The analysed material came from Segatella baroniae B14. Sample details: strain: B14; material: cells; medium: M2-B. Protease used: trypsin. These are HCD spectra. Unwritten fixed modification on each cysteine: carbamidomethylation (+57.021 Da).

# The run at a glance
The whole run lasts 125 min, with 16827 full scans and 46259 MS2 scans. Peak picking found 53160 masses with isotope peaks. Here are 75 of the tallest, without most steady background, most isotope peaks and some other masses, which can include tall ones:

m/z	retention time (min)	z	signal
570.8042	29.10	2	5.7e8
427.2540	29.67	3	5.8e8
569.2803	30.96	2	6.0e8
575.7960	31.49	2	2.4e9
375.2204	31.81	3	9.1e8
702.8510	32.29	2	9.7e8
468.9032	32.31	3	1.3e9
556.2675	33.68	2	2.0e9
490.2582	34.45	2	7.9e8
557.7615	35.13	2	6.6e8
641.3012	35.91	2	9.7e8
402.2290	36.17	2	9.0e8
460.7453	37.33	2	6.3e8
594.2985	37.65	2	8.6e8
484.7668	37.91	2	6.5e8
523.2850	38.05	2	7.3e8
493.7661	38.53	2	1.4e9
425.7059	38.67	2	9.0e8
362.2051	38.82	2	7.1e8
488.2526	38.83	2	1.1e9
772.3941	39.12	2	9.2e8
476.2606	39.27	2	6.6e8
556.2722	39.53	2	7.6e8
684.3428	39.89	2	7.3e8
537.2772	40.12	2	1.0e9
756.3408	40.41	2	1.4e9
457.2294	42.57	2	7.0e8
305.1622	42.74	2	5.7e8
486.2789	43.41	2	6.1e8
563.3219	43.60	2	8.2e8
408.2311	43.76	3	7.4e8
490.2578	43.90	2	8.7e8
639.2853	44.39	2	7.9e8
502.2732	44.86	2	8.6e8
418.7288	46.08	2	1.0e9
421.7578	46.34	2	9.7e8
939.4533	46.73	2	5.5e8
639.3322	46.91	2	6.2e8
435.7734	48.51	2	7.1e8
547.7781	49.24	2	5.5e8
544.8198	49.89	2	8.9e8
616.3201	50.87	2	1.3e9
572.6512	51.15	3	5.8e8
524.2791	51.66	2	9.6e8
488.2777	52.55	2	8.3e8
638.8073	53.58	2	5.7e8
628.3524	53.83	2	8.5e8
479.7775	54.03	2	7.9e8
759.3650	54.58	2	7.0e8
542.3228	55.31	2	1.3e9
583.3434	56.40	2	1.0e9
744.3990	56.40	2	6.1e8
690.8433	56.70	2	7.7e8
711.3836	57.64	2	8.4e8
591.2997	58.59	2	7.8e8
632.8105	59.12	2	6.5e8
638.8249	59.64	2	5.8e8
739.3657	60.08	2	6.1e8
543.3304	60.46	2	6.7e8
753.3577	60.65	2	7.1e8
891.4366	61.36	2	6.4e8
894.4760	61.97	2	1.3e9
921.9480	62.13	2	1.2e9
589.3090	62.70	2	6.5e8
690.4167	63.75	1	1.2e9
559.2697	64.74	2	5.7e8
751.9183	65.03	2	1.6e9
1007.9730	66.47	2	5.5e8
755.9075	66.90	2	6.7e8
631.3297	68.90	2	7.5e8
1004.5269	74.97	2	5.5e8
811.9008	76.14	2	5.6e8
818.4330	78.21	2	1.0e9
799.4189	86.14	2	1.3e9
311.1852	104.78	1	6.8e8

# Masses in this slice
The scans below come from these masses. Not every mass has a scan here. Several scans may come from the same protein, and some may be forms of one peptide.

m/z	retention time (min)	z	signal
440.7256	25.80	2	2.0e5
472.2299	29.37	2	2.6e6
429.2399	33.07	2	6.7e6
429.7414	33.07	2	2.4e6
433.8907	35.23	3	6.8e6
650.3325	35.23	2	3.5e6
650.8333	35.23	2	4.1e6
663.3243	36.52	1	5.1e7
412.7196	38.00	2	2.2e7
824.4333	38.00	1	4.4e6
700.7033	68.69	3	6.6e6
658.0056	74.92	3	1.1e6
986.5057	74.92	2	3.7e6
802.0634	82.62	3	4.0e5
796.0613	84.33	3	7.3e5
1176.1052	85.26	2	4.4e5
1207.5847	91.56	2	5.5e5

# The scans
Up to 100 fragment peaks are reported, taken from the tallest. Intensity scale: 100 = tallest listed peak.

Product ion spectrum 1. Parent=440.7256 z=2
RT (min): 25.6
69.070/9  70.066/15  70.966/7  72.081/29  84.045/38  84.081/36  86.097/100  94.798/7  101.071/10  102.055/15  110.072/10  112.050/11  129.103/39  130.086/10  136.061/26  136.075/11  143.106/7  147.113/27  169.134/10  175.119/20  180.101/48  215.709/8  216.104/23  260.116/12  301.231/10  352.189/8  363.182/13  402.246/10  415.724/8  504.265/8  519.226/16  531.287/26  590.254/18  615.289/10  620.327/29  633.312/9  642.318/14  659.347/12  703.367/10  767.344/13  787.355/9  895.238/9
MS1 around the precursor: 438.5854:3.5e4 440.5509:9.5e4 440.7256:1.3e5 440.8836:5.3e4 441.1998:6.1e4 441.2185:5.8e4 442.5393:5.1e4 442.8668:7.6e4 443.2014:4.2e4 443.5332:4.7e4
Assignments: none made
Candidate: no peptide assigned

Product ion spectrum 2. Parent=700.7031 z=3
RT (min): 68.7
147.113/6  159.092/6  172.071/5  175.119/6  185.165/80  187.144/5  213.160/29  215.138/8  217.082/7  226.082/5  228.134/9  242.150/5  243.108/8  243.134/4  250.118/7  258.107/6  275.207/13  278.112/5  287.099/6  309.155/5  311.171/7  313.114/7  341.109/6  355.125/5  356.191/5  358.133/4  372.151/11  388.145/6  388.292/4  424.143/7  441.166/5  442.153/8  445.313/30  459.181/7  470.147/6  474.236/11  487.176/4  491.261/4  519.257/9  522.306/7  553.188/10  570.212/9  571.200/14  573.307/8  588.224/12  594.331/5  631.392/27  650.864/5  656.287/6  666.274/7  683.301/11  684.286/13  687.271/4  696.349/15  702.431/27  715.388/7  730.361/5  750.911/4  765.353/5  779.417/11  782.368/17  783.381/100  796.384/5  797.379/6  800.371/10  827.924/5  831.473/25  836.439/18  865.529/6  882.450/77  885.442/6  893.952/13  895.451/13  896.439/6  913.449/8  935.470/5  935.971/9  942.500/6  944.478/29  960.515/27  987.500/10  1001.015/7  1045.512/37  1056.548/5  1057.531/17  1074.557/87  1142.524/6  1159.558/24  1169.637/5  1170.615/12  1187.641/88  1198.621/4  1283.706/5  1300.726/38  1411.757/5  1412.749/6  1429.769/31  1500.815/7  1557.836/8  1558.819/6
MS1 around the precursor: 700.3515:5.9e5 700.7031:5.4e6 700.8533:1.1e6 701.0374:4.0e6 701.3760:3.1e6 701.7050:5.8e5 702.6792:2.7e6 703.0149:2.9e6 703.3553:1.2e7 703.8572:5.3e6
Assignments:
y1	147.113
y2	275.207
y3	388.292
y4	445.313
y5	631.392
y6	702.431
y7	831.473
y8	960.515
y9	1074.557
y10	1187.641
y11	1300.726
y11(2+)	650.864
y12	1429.769
y12(2+)	715.388
y13	1500.815
y13(2+)	750.911
y14	1557.836
y14(2+)	779.417
y15(2+)	836.439
y16(2+)	893.952
y17(2+)	944.478
y18(2+)	1001.015
b2	213.160
b8	800.371
y8-18	942.500
y9-18	1056.548
y9-17	1057.531
y10-18	1169.637
y10-17	1170.615
y11-17	1283.706
y12-18	1411.757
y12-17	1412.749
y15-17(2+)	827.924
y16-17(2+)	885.442
y17-18(2+)	935.470
y17-17(2+)	935.971
b8-18	782.368
b9-18	895.451
b9-17	896.439
a2	185.165
int NG	172.071
int LT-28	187.144
int LT	215.138
int TD	217.082
int LN	228.134
int NGA	243.108
int EI	243.134
int GAE	258.107
int DNG	287.099
int DNGA	358.133
int NGAE	372.151
int TDNG	388.145
immonium W	159.092
Candidate: VLTDNGAEILNEEAWGLKK
Certainty: 0.99

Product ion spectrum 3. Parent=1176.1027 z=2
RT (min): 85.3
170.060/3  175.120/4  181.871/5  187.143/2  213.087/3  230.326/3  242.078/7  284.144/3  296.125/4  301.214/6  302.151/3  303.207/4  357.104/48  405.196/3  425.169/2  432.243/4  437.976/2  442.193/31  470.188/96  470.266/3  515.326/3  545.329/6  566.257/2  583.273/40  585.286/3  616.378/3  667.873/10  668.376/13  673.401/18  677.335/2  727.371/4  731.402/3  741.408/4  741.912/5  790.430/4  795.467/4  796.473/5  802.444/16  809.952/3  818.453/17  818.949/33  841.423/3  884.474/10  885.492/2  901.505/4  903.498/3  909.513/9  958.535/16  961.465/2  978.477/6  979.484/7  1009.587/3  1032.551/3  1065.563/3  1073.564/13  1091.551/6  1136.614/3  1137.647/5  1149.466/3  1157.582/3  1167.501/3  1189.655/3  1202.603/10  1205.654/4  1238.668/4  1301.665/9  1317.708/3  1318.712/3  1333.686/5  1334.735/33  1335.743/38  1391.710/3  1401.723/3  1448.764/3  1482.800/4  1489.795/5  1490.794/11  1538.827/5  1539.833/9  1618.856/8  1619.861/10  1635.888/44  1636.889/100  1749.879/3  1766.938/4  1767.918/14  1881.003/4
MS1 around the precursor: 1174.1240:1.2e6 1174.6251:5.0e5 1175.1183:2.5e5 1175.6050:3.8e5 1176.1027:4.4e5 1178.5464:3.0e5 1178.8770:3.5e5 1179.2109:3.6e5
Assignments: none made
Candidate: no confident match

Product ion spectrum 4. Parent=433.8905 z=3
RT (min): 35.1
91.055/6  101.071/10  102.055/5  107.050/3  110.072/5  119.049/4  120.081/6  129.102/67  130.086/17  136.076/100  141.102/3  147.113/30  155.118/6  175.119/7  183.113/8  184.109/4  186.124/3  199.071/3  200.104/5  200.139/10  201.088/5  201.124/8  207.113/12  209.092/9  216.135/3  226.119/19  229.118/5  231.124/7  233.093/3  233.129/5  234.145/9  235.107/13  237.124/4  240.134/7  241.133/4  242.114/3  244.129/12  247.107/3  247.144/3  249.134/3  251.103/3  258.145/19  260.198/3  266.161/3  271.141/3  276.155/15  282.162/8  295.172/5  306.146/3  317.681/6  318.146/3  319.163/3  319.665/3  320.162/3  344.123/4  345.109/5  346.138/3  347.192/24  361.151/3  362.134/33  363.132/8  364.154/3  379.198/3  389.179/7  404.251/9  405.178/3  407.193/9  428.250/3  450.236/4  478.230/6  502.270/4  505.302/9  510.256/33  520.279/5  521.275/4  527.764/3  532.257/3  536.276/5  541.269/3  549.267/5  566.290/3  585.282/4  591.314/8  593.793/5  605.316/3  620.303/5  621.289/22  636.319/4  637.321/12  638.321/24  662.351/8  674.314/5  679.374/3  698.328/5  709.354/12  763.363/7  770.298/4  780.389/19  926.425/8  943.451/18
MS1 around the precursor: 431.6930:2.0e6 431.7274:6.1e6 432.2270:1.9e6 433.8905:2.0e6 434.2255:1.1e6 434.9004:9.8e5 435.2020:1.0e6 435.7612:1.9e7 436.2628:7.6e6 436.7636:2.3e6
Assignments:
y1	147.113
y2	276.155
y3	347.192
y4	510.256
y5	638.321
y6	709.354
y7	780.389
y8	943.451
y9(2+)	536.276
y10(2+)	593.793
b2	229.118
b4	520.279
b5	591.314
b6	662.351
y1-18	129.102
y1-17	130.086
y2-18	258.145
y5-18	620.303
y5-17	621.289
y7-17	763.363
y8-17	926.425
y9-17(2+)	527.764
y10-17(2+)	585.282
b4-18	502.270
a2	201.124
int AQ	200.104
int AE	201.088
int YA-28	207.113
int DK-28	216.135
int YA	235.107
int DK	244.129
int AAQ	271.141
int YAA	306.146
int DKY	407.193
int DKYA	478.230
immonium Q	101.071
immonium E	102.055
immonium Y	136.076
Candidate: LDKYAAQYAEK
Certainty: 0.99

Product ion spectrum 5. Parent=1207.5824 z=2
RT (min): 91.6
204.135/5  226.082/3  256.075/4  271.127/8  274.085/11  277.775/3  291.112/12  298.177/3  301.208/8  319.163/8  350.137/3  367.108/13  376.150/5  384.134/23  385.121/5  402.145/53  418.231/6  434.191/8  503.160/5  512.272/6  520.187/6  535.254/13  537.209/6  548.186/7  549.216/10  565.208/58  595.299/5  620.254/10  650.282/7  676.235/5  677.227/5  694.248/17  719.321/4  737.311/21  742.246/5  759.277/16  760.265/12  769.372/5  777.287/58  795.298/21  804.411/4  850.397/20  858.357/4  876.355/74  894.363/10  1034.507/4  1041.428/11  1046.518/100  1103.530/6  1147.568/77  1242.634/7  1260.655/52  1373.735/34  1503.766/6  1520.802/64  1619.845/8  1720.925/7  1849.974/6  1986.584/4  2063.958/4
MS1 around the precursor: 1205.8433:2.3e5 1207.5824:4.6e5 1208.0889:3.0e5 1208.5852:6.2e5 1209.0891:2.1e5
Assignments:
y4	535.254
y5	650.282
y6	737.311
y7	850.397
y9	1046.518
y10	1147.568
y11	1260.655
y12	1373.735
y13	1520.802
y15	1720.925
y16	1849.974
b2	274.085
b3	402.145
b4	565.208
b5	694.248
b6	795.298
b7	894.363
b8	1041.428
y11-18	1242.634
y13-17	1503.766
b2-18	256.075
b3-18	384.134
b3-17	385.121
b4-17	548.186
b5-18	676.235
b5-17	677.227
b6-18	777.287
b7-18	876.355
a4	537.209
int TPV	298.177
int PVLSD	512.272
Candidate: [+27.9949]-MNQYETVFILTPVLSDEQMK
Certainty: 0.80
Runners-up: something else, 0.20

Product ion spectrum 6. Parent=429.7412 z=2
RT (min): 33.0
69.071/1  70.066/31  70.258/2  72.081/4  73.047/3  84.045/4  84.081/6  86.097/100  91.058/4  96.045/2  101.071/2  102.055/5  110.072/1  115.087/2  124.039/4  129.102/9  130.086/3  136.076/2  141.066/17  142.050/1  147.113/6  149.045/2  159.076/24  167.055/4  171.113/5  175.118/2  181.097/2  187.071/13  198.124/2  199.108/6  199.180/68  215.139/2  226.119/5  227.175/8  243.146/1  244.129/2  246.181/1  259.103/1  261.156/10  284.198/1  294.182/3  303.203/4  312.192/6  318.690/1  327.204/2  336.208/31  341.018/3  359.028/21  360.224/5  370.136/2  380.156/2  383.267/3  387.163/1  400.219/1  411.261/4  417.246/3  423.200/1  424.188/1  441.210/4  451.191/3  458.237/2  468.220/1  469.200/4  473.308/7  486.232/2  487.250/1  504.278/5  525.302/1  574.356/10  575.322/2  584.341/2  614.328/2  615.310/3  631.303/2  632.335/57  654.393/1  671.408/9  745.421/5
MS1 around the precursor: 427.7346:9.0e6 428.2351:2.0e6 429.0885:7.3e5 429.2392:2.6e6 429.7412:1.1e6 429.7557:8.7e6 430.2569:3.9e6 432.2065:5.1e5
Assignments:
y1	147.113
y2	261.156
y3	360.224
y4	473.308
y5	574.356
y6	671.408
y6(2+)	336.208
b2	187.071
y1-18	129.102
y1-17	130.086
y2-18	243.146
y2-17	244.129
y6-18(2+)	327.204
a2	159.076
int PT-28	171.113
int PT-18	181.097
int PT	199.108
int TL	215.139
int PTL-18	294.182
int PTL	312.192
int PTLV	411.261
int PTLVN	525.302
immonium P	70.066
immonium V	72.081
immonium E-18	84.045
immonium K-17	84.081
immonium L/I	86.097
immonium E	102.055
Candidate: GEPTLVNK via the M+1 peak
Certainty: 0.99

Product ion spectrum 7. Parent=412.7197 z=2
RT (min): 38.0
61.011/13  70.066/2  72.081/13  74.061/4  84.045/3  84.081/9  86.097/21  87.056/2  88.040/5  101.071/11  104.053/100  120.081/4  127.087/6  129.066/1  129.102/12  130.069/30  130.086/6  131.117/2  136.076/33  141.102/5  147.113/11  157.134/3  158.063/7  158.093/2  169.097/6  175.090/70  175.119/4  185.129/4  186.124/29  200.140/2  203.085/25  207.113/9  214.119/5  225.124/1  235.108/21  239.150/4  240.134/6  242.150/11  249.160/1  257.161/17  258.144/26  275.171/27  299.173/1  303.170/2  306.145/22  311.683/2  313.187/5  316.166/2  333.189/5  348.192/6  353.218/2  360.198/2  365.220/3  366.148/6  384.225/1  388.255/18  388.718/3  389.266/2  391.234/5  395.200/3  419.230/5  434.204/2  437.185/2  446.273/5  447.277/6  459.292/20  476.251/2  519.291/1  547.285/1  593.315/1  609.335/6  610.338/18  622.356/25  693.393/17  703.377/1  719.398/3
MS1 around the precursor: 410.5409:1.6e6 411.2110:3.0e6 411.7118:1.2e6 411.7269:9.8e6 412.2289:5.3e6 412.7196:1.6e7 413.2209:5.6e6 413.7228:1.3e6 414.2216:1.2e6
Assignments:
y1	147.113
y2	275.171
y3	388.255
y4	459.292
y5	622.356
y5(2+)	311.683
y6	693.393
b2	203.085
b3	366.148
b4	437.185
y1-18	129.102
y1-17	130.086
y2-18	257.161
y2-17	258.144
y5-17(2+)	303.170
a2	175.090
int AI-28	157.134
int AI	185.129
int AY-28	207.113
int AY	235.108
int IQ	242.150
int AYA	306.145
int AIQ	313.187
int YAI	348.192
int AYAI	419.230
int YAIQ	476.251
immonium Q-17	84.045
immonium K-17	84.081
immonium L/I	86.097
immonium Q	101.071
immonium M	104.053
immonium Y	136.076
Candidate: MAYAIQK
Certainty: 0.99

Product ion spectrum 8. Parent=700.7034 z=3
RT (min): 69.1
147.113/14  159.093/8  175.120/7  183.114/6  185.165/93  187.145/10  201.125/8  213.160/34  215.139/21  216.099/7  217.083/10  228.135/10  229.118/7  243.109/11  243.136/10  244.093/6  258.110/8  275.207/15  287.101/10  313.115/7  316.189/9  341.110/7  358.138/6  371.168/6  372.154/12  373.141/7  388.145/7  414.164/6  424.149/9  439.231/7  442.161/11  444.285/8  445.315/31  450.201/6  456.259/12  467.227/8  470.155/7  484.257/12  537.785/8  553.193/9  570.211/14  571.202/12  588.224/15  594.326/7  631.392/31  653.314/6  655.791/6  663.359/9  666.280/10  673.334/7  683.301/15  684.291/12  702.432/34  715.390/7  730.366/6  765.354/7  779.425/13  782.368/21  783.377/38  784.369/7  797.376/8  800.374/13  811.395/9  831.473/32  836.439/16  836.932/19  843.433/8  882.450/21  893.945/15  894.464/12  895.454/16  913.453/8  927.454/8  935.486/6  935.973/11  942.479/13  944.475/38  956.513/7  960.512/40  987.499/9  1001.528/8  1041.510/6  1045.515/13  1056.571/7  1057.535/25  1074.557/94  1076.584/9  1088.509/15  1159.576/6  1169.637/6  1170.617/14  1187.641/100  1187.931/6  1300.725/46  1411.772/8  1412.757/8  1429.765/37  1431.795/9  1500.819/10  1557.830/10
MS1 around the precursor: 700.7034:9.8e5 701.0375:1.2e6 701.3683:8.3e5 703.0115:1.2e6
Same precursor as scan 2 and at about the same time. Recurring here: that scan's y12, y12(2+), y13, y14, y14(2+), y15(2+), y16(2+) and y17(2+).
Assignments:
y1	147.113
y2	275.207
y4	445.315
y5	631.392
y6	702.432
y7	831.473
y8	960.512
y9	1074.557
y9(2+)	537.785
y10	1187.641
y10(2+)	594.326
y11	1300.725
y12	1429.765
y12(2+)	715.390
y13	1500.819
y14	1557.830
y14(2+)	779.425
y15(2+)	836.439
y16(2+)	893.945
y17(2+)	944.475
b2	213.160
b8	800.374
b9	913.453
y9-17	1057.535
y10-18	1169.637
y10-17	1170.617
y12-18	1411.772
y12-17	1412.757
y17-17(2+)	935.973
b8-18	782.368
b9-18	895.454
a2	185.165
int LT-28	187.145
int LT	215.139
int NE-28	216.099
int TD	217.083
int LN	228.135
int NGA	243.109
int EI	243.136
int NE	244.093
int GAE	258.110
int DNG	287.101
int DNGA	358.138
int NGAE	372.154
int TDNG	388.145
immonium W	159.093
Candidate: VLTDNGAEILNEEAWGLKK
Certainty: 0.99

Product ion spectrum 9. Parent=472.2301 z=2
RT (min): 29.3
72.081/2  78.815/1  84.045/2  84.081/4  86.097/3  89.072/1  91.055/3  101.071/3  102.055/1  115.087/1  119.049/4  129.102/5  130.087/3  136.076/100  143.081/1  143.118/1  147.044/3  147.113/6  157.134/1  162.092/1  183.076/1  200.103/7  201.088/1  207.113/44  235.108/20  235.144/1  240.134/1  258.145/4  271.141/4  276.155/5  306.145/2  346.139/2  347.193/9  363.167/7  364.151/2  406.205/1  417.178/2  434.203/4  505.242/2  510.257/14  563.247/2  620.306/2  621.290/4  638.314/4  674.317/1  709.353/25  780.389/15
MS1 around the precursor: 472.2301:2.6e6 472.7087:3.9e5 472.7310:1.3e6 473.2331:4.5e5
Compared with scan 4, the neutral mass is about 356.20 Da lighter. Shared peaks include that scan's y1, y2, y3, y4, y5, y6 and y7. Moved by the same mass: scan 4's b5 to 235.108 (b2 here), b6 to 306.145 (b3 here).
Assignments:
y1	147.113
y2	276.155
y3	347.193
y4	510.257
y5	638.314
y6	709.353
y7	780.389
b2	235.108
b3	306.145
b4	434.203
y1-18	129.102
y1-17	130.087
y2-18	258.145
y5-18	620.306
y5-17	621.290
b4-17	417.178
a2	207.113
int AA-28	115.087
int AA	143.081
int AE-18	183.076
int AQ	200.103
int AE	201.088
int AAQ	271.141
int YAE-18	346.139
int AQY	363.167
int YAE	364.151
immonium E-18	84.045
immonium K-17	84.081
immonium Q	101.071
immonium E	102.055
immonium Y	136.076
Candidate: YAAQYAEK
Certainty: 0.99

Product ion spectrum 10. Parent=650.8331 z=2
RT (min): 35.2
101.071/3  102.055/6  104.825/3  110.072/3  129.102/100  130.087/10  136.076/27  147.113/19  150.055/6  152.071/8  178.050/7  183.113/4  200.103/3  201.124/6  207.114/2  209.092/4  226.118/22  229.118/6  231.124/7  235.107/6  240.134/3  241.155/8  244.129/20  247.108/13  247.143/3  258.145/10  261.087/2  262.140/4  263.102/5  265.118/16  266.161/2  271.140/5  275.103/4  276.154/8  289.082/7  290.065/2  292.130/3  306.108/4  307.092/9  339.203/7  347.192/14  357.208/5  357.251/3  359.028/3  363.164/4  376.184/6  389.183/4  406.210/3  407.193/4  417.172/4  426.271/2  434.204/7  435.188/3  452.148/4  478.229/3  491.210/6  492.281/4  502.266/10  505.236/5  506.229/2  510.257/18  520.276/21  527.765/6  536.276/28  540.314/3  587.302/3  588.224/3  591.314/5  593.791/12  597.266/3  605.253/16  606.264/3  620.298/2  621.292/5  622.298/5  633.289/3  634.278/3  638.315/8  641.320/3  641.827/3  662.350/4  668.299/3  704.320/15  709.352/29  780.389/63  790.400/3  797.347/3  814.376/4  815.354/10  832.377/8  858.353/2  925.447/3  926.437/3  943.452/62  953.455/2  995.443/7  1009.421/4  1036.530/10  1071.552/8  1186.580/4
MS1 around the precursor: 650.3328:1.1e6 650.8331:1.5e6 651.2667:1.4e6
Assignments:
y1	147.113
y2	276.154
y3	347.192
y4	510.257
y5	638.315
y6	709.352
y7	780.389
y8	943.452
y9	1071.552
y9(2+)	536.276
y10	1186.580
y10(2+)	593.791
b2	229.118
b4	520.276
b5	591.314
b6	662.350
y1-18	129.102
y1-17	130.087
y2-18	258.145
y5-18	620.298
y5-17	621.292
y8-18	925.447
y9-17(2+)	527.765
b3-18	339.203
b4-18	502.266
a2	201.124
a4	492.281
int AQ	200.103
int YA-28	207.114
int YA	235.107
int DK	244.129
int AAQ	271.140
int QY	292.130
int AQY	363.164
int DKY	407.193
int YAAQ	434.204
int DKYA	478.229
immonium Q	101.071
immonium E	102.055
immonium Y	136.076
y5-17+i	622.298
Candidate: LDKYAAQYAEK via the M+1 peak
Certainty: 0.99

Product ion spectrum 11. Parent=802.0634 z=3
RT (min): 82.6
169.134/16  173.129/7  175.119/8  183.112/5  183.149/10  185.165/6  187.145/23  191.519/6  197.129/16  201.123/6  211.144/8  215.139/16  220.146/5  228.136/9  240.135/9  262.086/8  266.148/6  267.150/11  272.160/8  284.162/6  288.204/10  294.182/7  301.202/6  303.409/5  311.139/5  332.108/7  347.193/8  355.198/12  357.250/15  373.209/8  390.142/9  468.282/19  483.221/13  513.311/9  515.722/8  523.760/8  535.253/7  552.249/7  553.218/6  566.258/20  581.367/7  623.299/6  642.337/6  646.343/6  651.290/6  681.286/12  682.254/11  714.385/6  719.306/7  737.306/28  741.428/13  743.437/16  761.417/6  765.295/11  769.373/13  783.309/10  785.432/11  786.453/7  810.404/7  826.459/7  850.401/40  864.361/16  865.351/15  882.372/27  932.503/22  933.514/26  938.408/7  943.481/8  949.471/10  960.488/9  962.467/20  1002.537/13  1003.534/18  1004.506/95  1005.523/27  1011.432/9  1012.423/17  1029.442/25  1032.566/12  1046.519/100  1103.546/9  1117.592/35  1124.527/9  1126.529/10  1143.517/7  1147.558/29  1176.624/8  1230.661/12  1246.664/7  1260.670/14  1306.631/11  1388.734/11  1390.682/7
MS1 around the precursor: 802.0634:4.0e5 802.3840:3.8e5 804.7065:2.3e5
Assignments:
y4	535.253
y6	737.306
y7	850.401
y8	949.471
y9	1046.519
y9(2+)	523.760
y10	1147.558
y11	1260.670
b2	262.086
b3	390.142
b4	553.218
b5	682.254
b6	783.309
b7	882.372
b8	1029.442
y6-18	719.306
b6-18	765.295
b7-18	864.361
b7-17	865.351
b8-18	1011.432
b8-17	1012.423
b9-18	1124.527
int SDE	332.108
Candidate: M[+15.9949]NQYETVFILTPVLSDEQMK via the M+2 peak
Certainty: 0.99

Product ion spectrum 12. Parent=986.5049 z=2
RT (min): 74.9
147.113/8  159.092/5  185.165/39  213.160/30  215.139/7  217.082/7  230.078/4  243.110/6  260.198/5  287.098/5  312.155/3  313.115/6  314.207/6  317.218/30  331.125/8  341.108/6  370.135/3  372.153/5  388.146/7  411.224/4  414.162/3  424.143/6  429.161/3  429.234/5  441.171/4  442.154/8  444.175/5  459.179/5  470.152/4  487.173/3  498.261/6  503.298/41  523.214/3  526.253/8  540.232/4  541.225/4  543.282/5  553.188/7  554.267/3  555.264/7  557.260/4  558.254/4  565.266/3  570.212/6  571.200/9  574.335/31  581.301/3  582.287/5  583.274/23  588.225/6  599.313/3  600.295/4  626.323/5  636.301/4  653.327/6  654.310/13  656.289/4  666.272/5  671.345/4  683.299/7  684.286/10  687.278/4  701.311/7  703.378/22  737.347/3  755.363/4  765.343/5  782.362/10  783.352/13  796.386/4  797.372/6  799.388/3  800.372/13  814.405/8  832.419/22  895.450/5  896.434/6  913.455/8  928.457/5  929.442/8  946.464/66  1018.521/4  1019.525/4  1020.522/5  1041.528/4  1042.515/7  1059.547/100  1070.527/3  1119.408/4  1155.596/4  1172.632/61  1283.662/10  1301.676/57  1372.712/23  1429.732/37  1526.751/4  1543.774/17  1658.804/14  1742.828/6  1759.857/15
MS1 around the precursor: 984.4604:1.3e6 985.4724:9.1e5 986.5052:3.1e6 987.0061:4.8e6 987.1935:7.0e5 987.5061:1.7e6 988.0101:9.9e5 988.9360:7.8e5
Compared with scan 2, this peptide measures about 128.09 Da lighter. The peaks in common include scan 2's b2, b8 and y1. Moved by the same mass: scan 2's y3 to 260.198 (y2 here), y4 to 317.218 (y3 here), y5 to 503.298 (y4 here), y6 to 574.335 (y5 here), y7 to 703.378 (y6 here).
Assignments:
y1	147.113
y2	260.198
y3	317.218
y4	503.298
y5	574.335
y6	703.378
y7	832.419
y8	946.464
y9	1059.547
y10	1172.632
y11	1301.676
y12	1372.712
y13	1429.732
y14	1543.774
y15	1658.804
y16	1759.857
b2	213.160
b3	314.207
b4	429.234
b5	543.282
b6	600.295
b8	800.372
b9	913.455
y7-18	814.405
y8-18	928.457
y8-17	929.442
y9-18	1041.528
y9-17	1042.515
y10-17	1155.596
y11-18	1283.662
y14-17	1526.751
y16-17	1742.828
b4-18	411.224
b5-17	526.253
b6-18	582.287
b6-17	583.274
b7-18	653.327
b7-17	654.310
b8-18	782.362
b8-17	783.352
b9-18	895.450
b9-17	896.434
a2	185.165
int LT	215.139
int TD	217.082
int DN	230.078
int NGA	243.110
int DNG	287.098
int TDN-18	313.115
int TDN	331.125
int NGAE	372.153
int TDNG	388.146
int NEEA	444.175
immonium W	159.092
Candidate: VLTDNGAEILNEEAWGLK
Certainty: 0.99

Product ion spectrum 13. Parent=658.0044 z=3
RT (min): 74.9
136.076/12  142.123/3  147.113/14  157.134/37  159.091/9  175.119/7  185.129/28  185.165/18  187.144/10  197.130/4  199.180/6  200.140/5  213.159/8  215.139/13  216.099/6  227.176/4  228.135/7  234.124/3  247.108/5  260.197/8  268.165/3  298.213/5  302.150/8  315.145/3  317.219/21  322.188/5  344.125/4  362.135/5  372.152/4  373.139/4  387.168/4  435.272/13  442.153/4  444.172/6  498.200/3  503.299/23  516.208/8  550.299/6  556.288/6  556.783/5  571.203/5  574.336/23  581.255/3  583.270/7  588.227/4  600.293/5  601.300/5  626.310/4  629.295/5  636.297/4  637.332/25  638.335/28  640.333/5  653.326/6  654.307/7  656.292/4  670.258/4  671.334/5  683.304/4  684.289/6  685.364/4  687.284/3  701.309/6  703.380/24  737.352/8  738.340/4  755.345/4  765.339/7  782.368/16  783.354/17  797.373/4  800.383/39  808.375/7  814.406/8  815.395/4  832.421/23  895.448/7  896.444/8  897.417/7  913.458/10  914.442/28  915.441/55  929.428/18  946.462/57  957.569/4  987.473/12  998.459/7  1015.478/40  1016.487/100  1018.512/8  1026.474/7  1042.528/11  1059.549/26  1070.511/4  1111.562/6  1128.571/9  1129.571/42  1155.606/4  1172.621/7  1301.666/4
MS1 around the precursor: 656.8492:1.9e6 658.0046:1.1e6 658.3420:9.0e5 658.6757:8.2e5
Same neutral mass as scan 12, at another charge and at about the same time. Shared peaks include that scan's y4, y5, y6, y7, y8, y9, y10 and y11.
Assignments:
y1	147.113
y2	260.197
y3	317.219
y4	503.299
y5	574.336
y6	703.380
y7	832.421
y8	946.462
y9	1059.549
y10	1172.621
y11	1301.666
b2	213.159
b6	600.293
b7	671.334
b8	800.383
b9	913.458
y6-18	685.364
y7-18	814.406
y7-17	815.395
y8-17	929.428
y9-17	1042.528
y10-17	1155.606
b6-17	583.270
b7-18	653.326
b7-17	654.307
b8-18	782.368
b8-17	783.354
b9-18	895.448
b9-17	896.444
a2	185.165
int AWG	315.145
int NGAE	372.152
int EAW	387.168
int NEEA	444.172
int EEAW	516.208
immonium W	159.091
Candidate: VLTDNGAEILNEEAWGLK
Certainty: 0.99
Probably co-isolated: ALLTNYSDIFR, 2+, precursor 656.85. Ions: y1 175.119, b2 185.129, b3 298.213, y2 322.188, y3 435.272, y4 550.299, y5 637.332, y7 914.442, y8 1015.478, y9 1128.571

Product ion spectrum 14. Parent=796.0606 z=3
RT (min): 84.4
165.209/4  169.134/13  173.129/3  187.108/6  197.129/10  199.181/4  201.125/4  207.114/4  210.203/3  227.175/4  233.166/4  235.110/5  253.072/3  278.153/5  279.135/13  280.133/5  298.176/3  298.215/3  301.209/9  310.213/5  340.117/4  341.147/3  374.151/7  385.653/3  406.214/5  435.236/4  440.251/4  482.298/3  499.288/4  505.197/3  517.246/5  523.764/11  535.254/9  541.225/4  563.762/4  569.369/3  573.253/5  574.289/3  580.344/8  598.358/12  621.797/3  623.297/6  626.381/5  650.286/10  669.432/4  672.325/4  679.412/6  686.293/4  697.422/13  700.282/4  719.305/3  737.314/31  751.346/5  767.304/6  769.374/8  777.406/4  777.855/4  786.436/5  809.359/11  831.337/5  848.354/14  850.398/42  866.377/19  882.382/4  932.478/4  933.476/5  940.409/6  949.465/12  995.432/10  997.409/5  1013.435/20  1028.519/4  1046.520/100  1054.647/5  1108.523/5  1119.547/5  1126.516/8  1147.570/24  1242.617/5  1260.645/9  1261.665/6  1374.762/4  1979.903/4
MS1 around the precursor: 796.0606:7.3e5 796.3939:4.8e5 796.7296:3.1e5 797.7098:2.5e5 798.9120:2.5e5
Assignments:
y2	278.153
y3	406.214
y4	535.254
y5	650.286
y6	737.314
y7	850.398
y8	949.465
y9	1046.520
y9(2+)	523.764
y10	1147.570
y10(2+)	574.289
y11	1260.645
b3	374.151
b6	767.304
b7	866.377
b8	1013.435
b9	1126.516
y4-18	517.246
y6-18	719.305
y9-18	1028.519
y19-17(2+)	1119.547
b7-18	848.354
b8-18	995.432
b9-18	1108.523
int PV-28	169.134
int TV-28	173.129
int PV	197.129
int IL-28	199.181
int TV	201.125
int IL	227.175
int TPV	298.176
int PVL	310.213
Candidate: MNQYETVFILTPVLSDEQMK
Certainty: 0.99

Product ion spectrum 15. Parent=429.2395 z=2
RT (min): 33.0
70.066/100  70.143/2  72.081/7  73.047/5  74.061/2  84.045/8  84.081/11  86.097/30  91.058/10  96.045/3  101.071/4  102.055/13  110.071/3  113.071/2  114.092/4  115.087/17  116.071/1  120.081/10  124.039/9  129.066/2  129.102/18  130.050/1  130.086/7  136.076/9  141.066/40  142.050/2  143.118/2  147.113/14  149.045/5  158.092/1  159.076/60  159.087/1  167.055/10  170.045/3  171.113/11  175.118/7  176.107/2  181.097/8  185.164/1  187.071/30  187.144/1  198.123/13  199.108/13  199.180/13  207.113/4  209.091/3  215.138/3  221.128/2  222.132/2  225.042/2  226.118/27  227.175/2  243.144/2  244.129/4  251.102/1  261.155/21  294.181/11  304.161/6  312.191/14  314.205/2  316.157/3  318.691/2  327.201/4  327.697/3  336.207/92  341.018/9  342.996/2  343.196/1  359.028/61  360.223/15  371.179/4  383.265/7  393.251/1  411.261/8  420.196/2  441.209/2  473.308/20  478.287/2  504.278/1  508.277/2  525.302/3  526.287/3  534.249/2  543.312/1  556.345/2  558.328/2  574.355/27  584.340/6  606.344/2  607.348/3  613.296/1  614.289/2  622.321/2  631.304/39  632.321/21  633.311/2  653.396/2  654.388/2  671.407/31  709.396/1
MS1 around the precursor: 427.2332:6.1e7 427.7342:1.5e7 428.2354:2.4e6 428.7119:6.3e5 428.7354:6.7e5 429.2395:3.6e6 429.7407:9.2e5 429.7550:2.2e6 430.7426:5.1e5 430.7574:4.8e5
Assignments:
y1	147.113
y2	261.155
y3	360.223
y4	473.308
y5	574.355
y6	671.407
y6(2+)	336.207
b2	187.071
y1-18	129.102
y1-17	130.086
y2-18	243.144
y2-17	244.129
y3-17	343.196
y5-18	556.345
y6-18	653.396
y6-18(2+)	327.201
y6-17(2+)	327.697
a2	159.076
int PT-28	171.113
int PT-18	181.097
int TL-28	187.144
int PT	199.108
int TL	215.138
int PTL-18	294.181
int PTL	312.191
int TLV	314.205
int PTLV	411.261
int PTLVN	525.302
immonium P	70.066
immonium V	72.081
immonium T	74.061
immonium E-18	84.045
immonium K-17	84.081
immonium L/I	86.097
immonium E	102.055
Candidate: GEPTLVNK
Certainty: 0.99

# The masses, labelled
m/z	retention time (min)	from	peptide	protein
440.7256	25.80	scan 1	unlabelled	-
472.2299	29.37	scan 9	YAAQYAEK	rpsF
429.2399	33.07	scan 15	GEPTLVNK	rpsF
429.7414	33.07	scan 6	GEPTLVNK via the M+1 peak	rpsF
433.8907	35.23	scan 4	LDKYAAQYAEK	rpsF
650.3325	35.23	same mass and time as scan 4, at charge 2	LDKYAAQYAEK	rpsF
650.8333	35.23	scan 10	LDKYAAQYAEK via the M+1 peak	rpsF
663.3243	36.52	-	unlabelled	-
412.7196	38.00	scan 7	MAYAIQK	rpsF
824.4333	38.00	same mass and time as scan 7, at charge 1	MAYAIQK	rpsF
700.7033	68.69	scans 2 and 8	VLTDNGAEILNEEAWGLKK	rpsF
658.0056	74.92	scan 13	VLTDNGAEILNEEAWGLK	rpsF
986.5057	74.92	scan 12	VLTDNGAEILNEEAWGLK	rpsF
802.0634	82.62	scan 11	M[+15.9949]NQYETVFILTPVLSDEQMK via the M+2 peak	rpsF
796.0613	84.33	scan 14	MNQYETVFILTPVLSDEQMK	rpsF
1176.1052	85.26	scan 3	unlabelled	-
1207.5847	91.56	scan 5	[+27.9949]-MNQYETVFILTPVLSDEQMK (uncertain)	rpsF, if the peptide is right

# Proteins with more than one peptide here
- Scans 2, 4, 6, 7, 8, 9, 10, 11, 12, 13, 14 and 15: 7 peptides of Small ribosomal subunit protein bS6 (rpsF, D8DYP1, Segatella baroniae). These scans cover residues 1-20, 29-54, 67-74 and 93-103 of its 113 residues. Scan 5 may belong here too.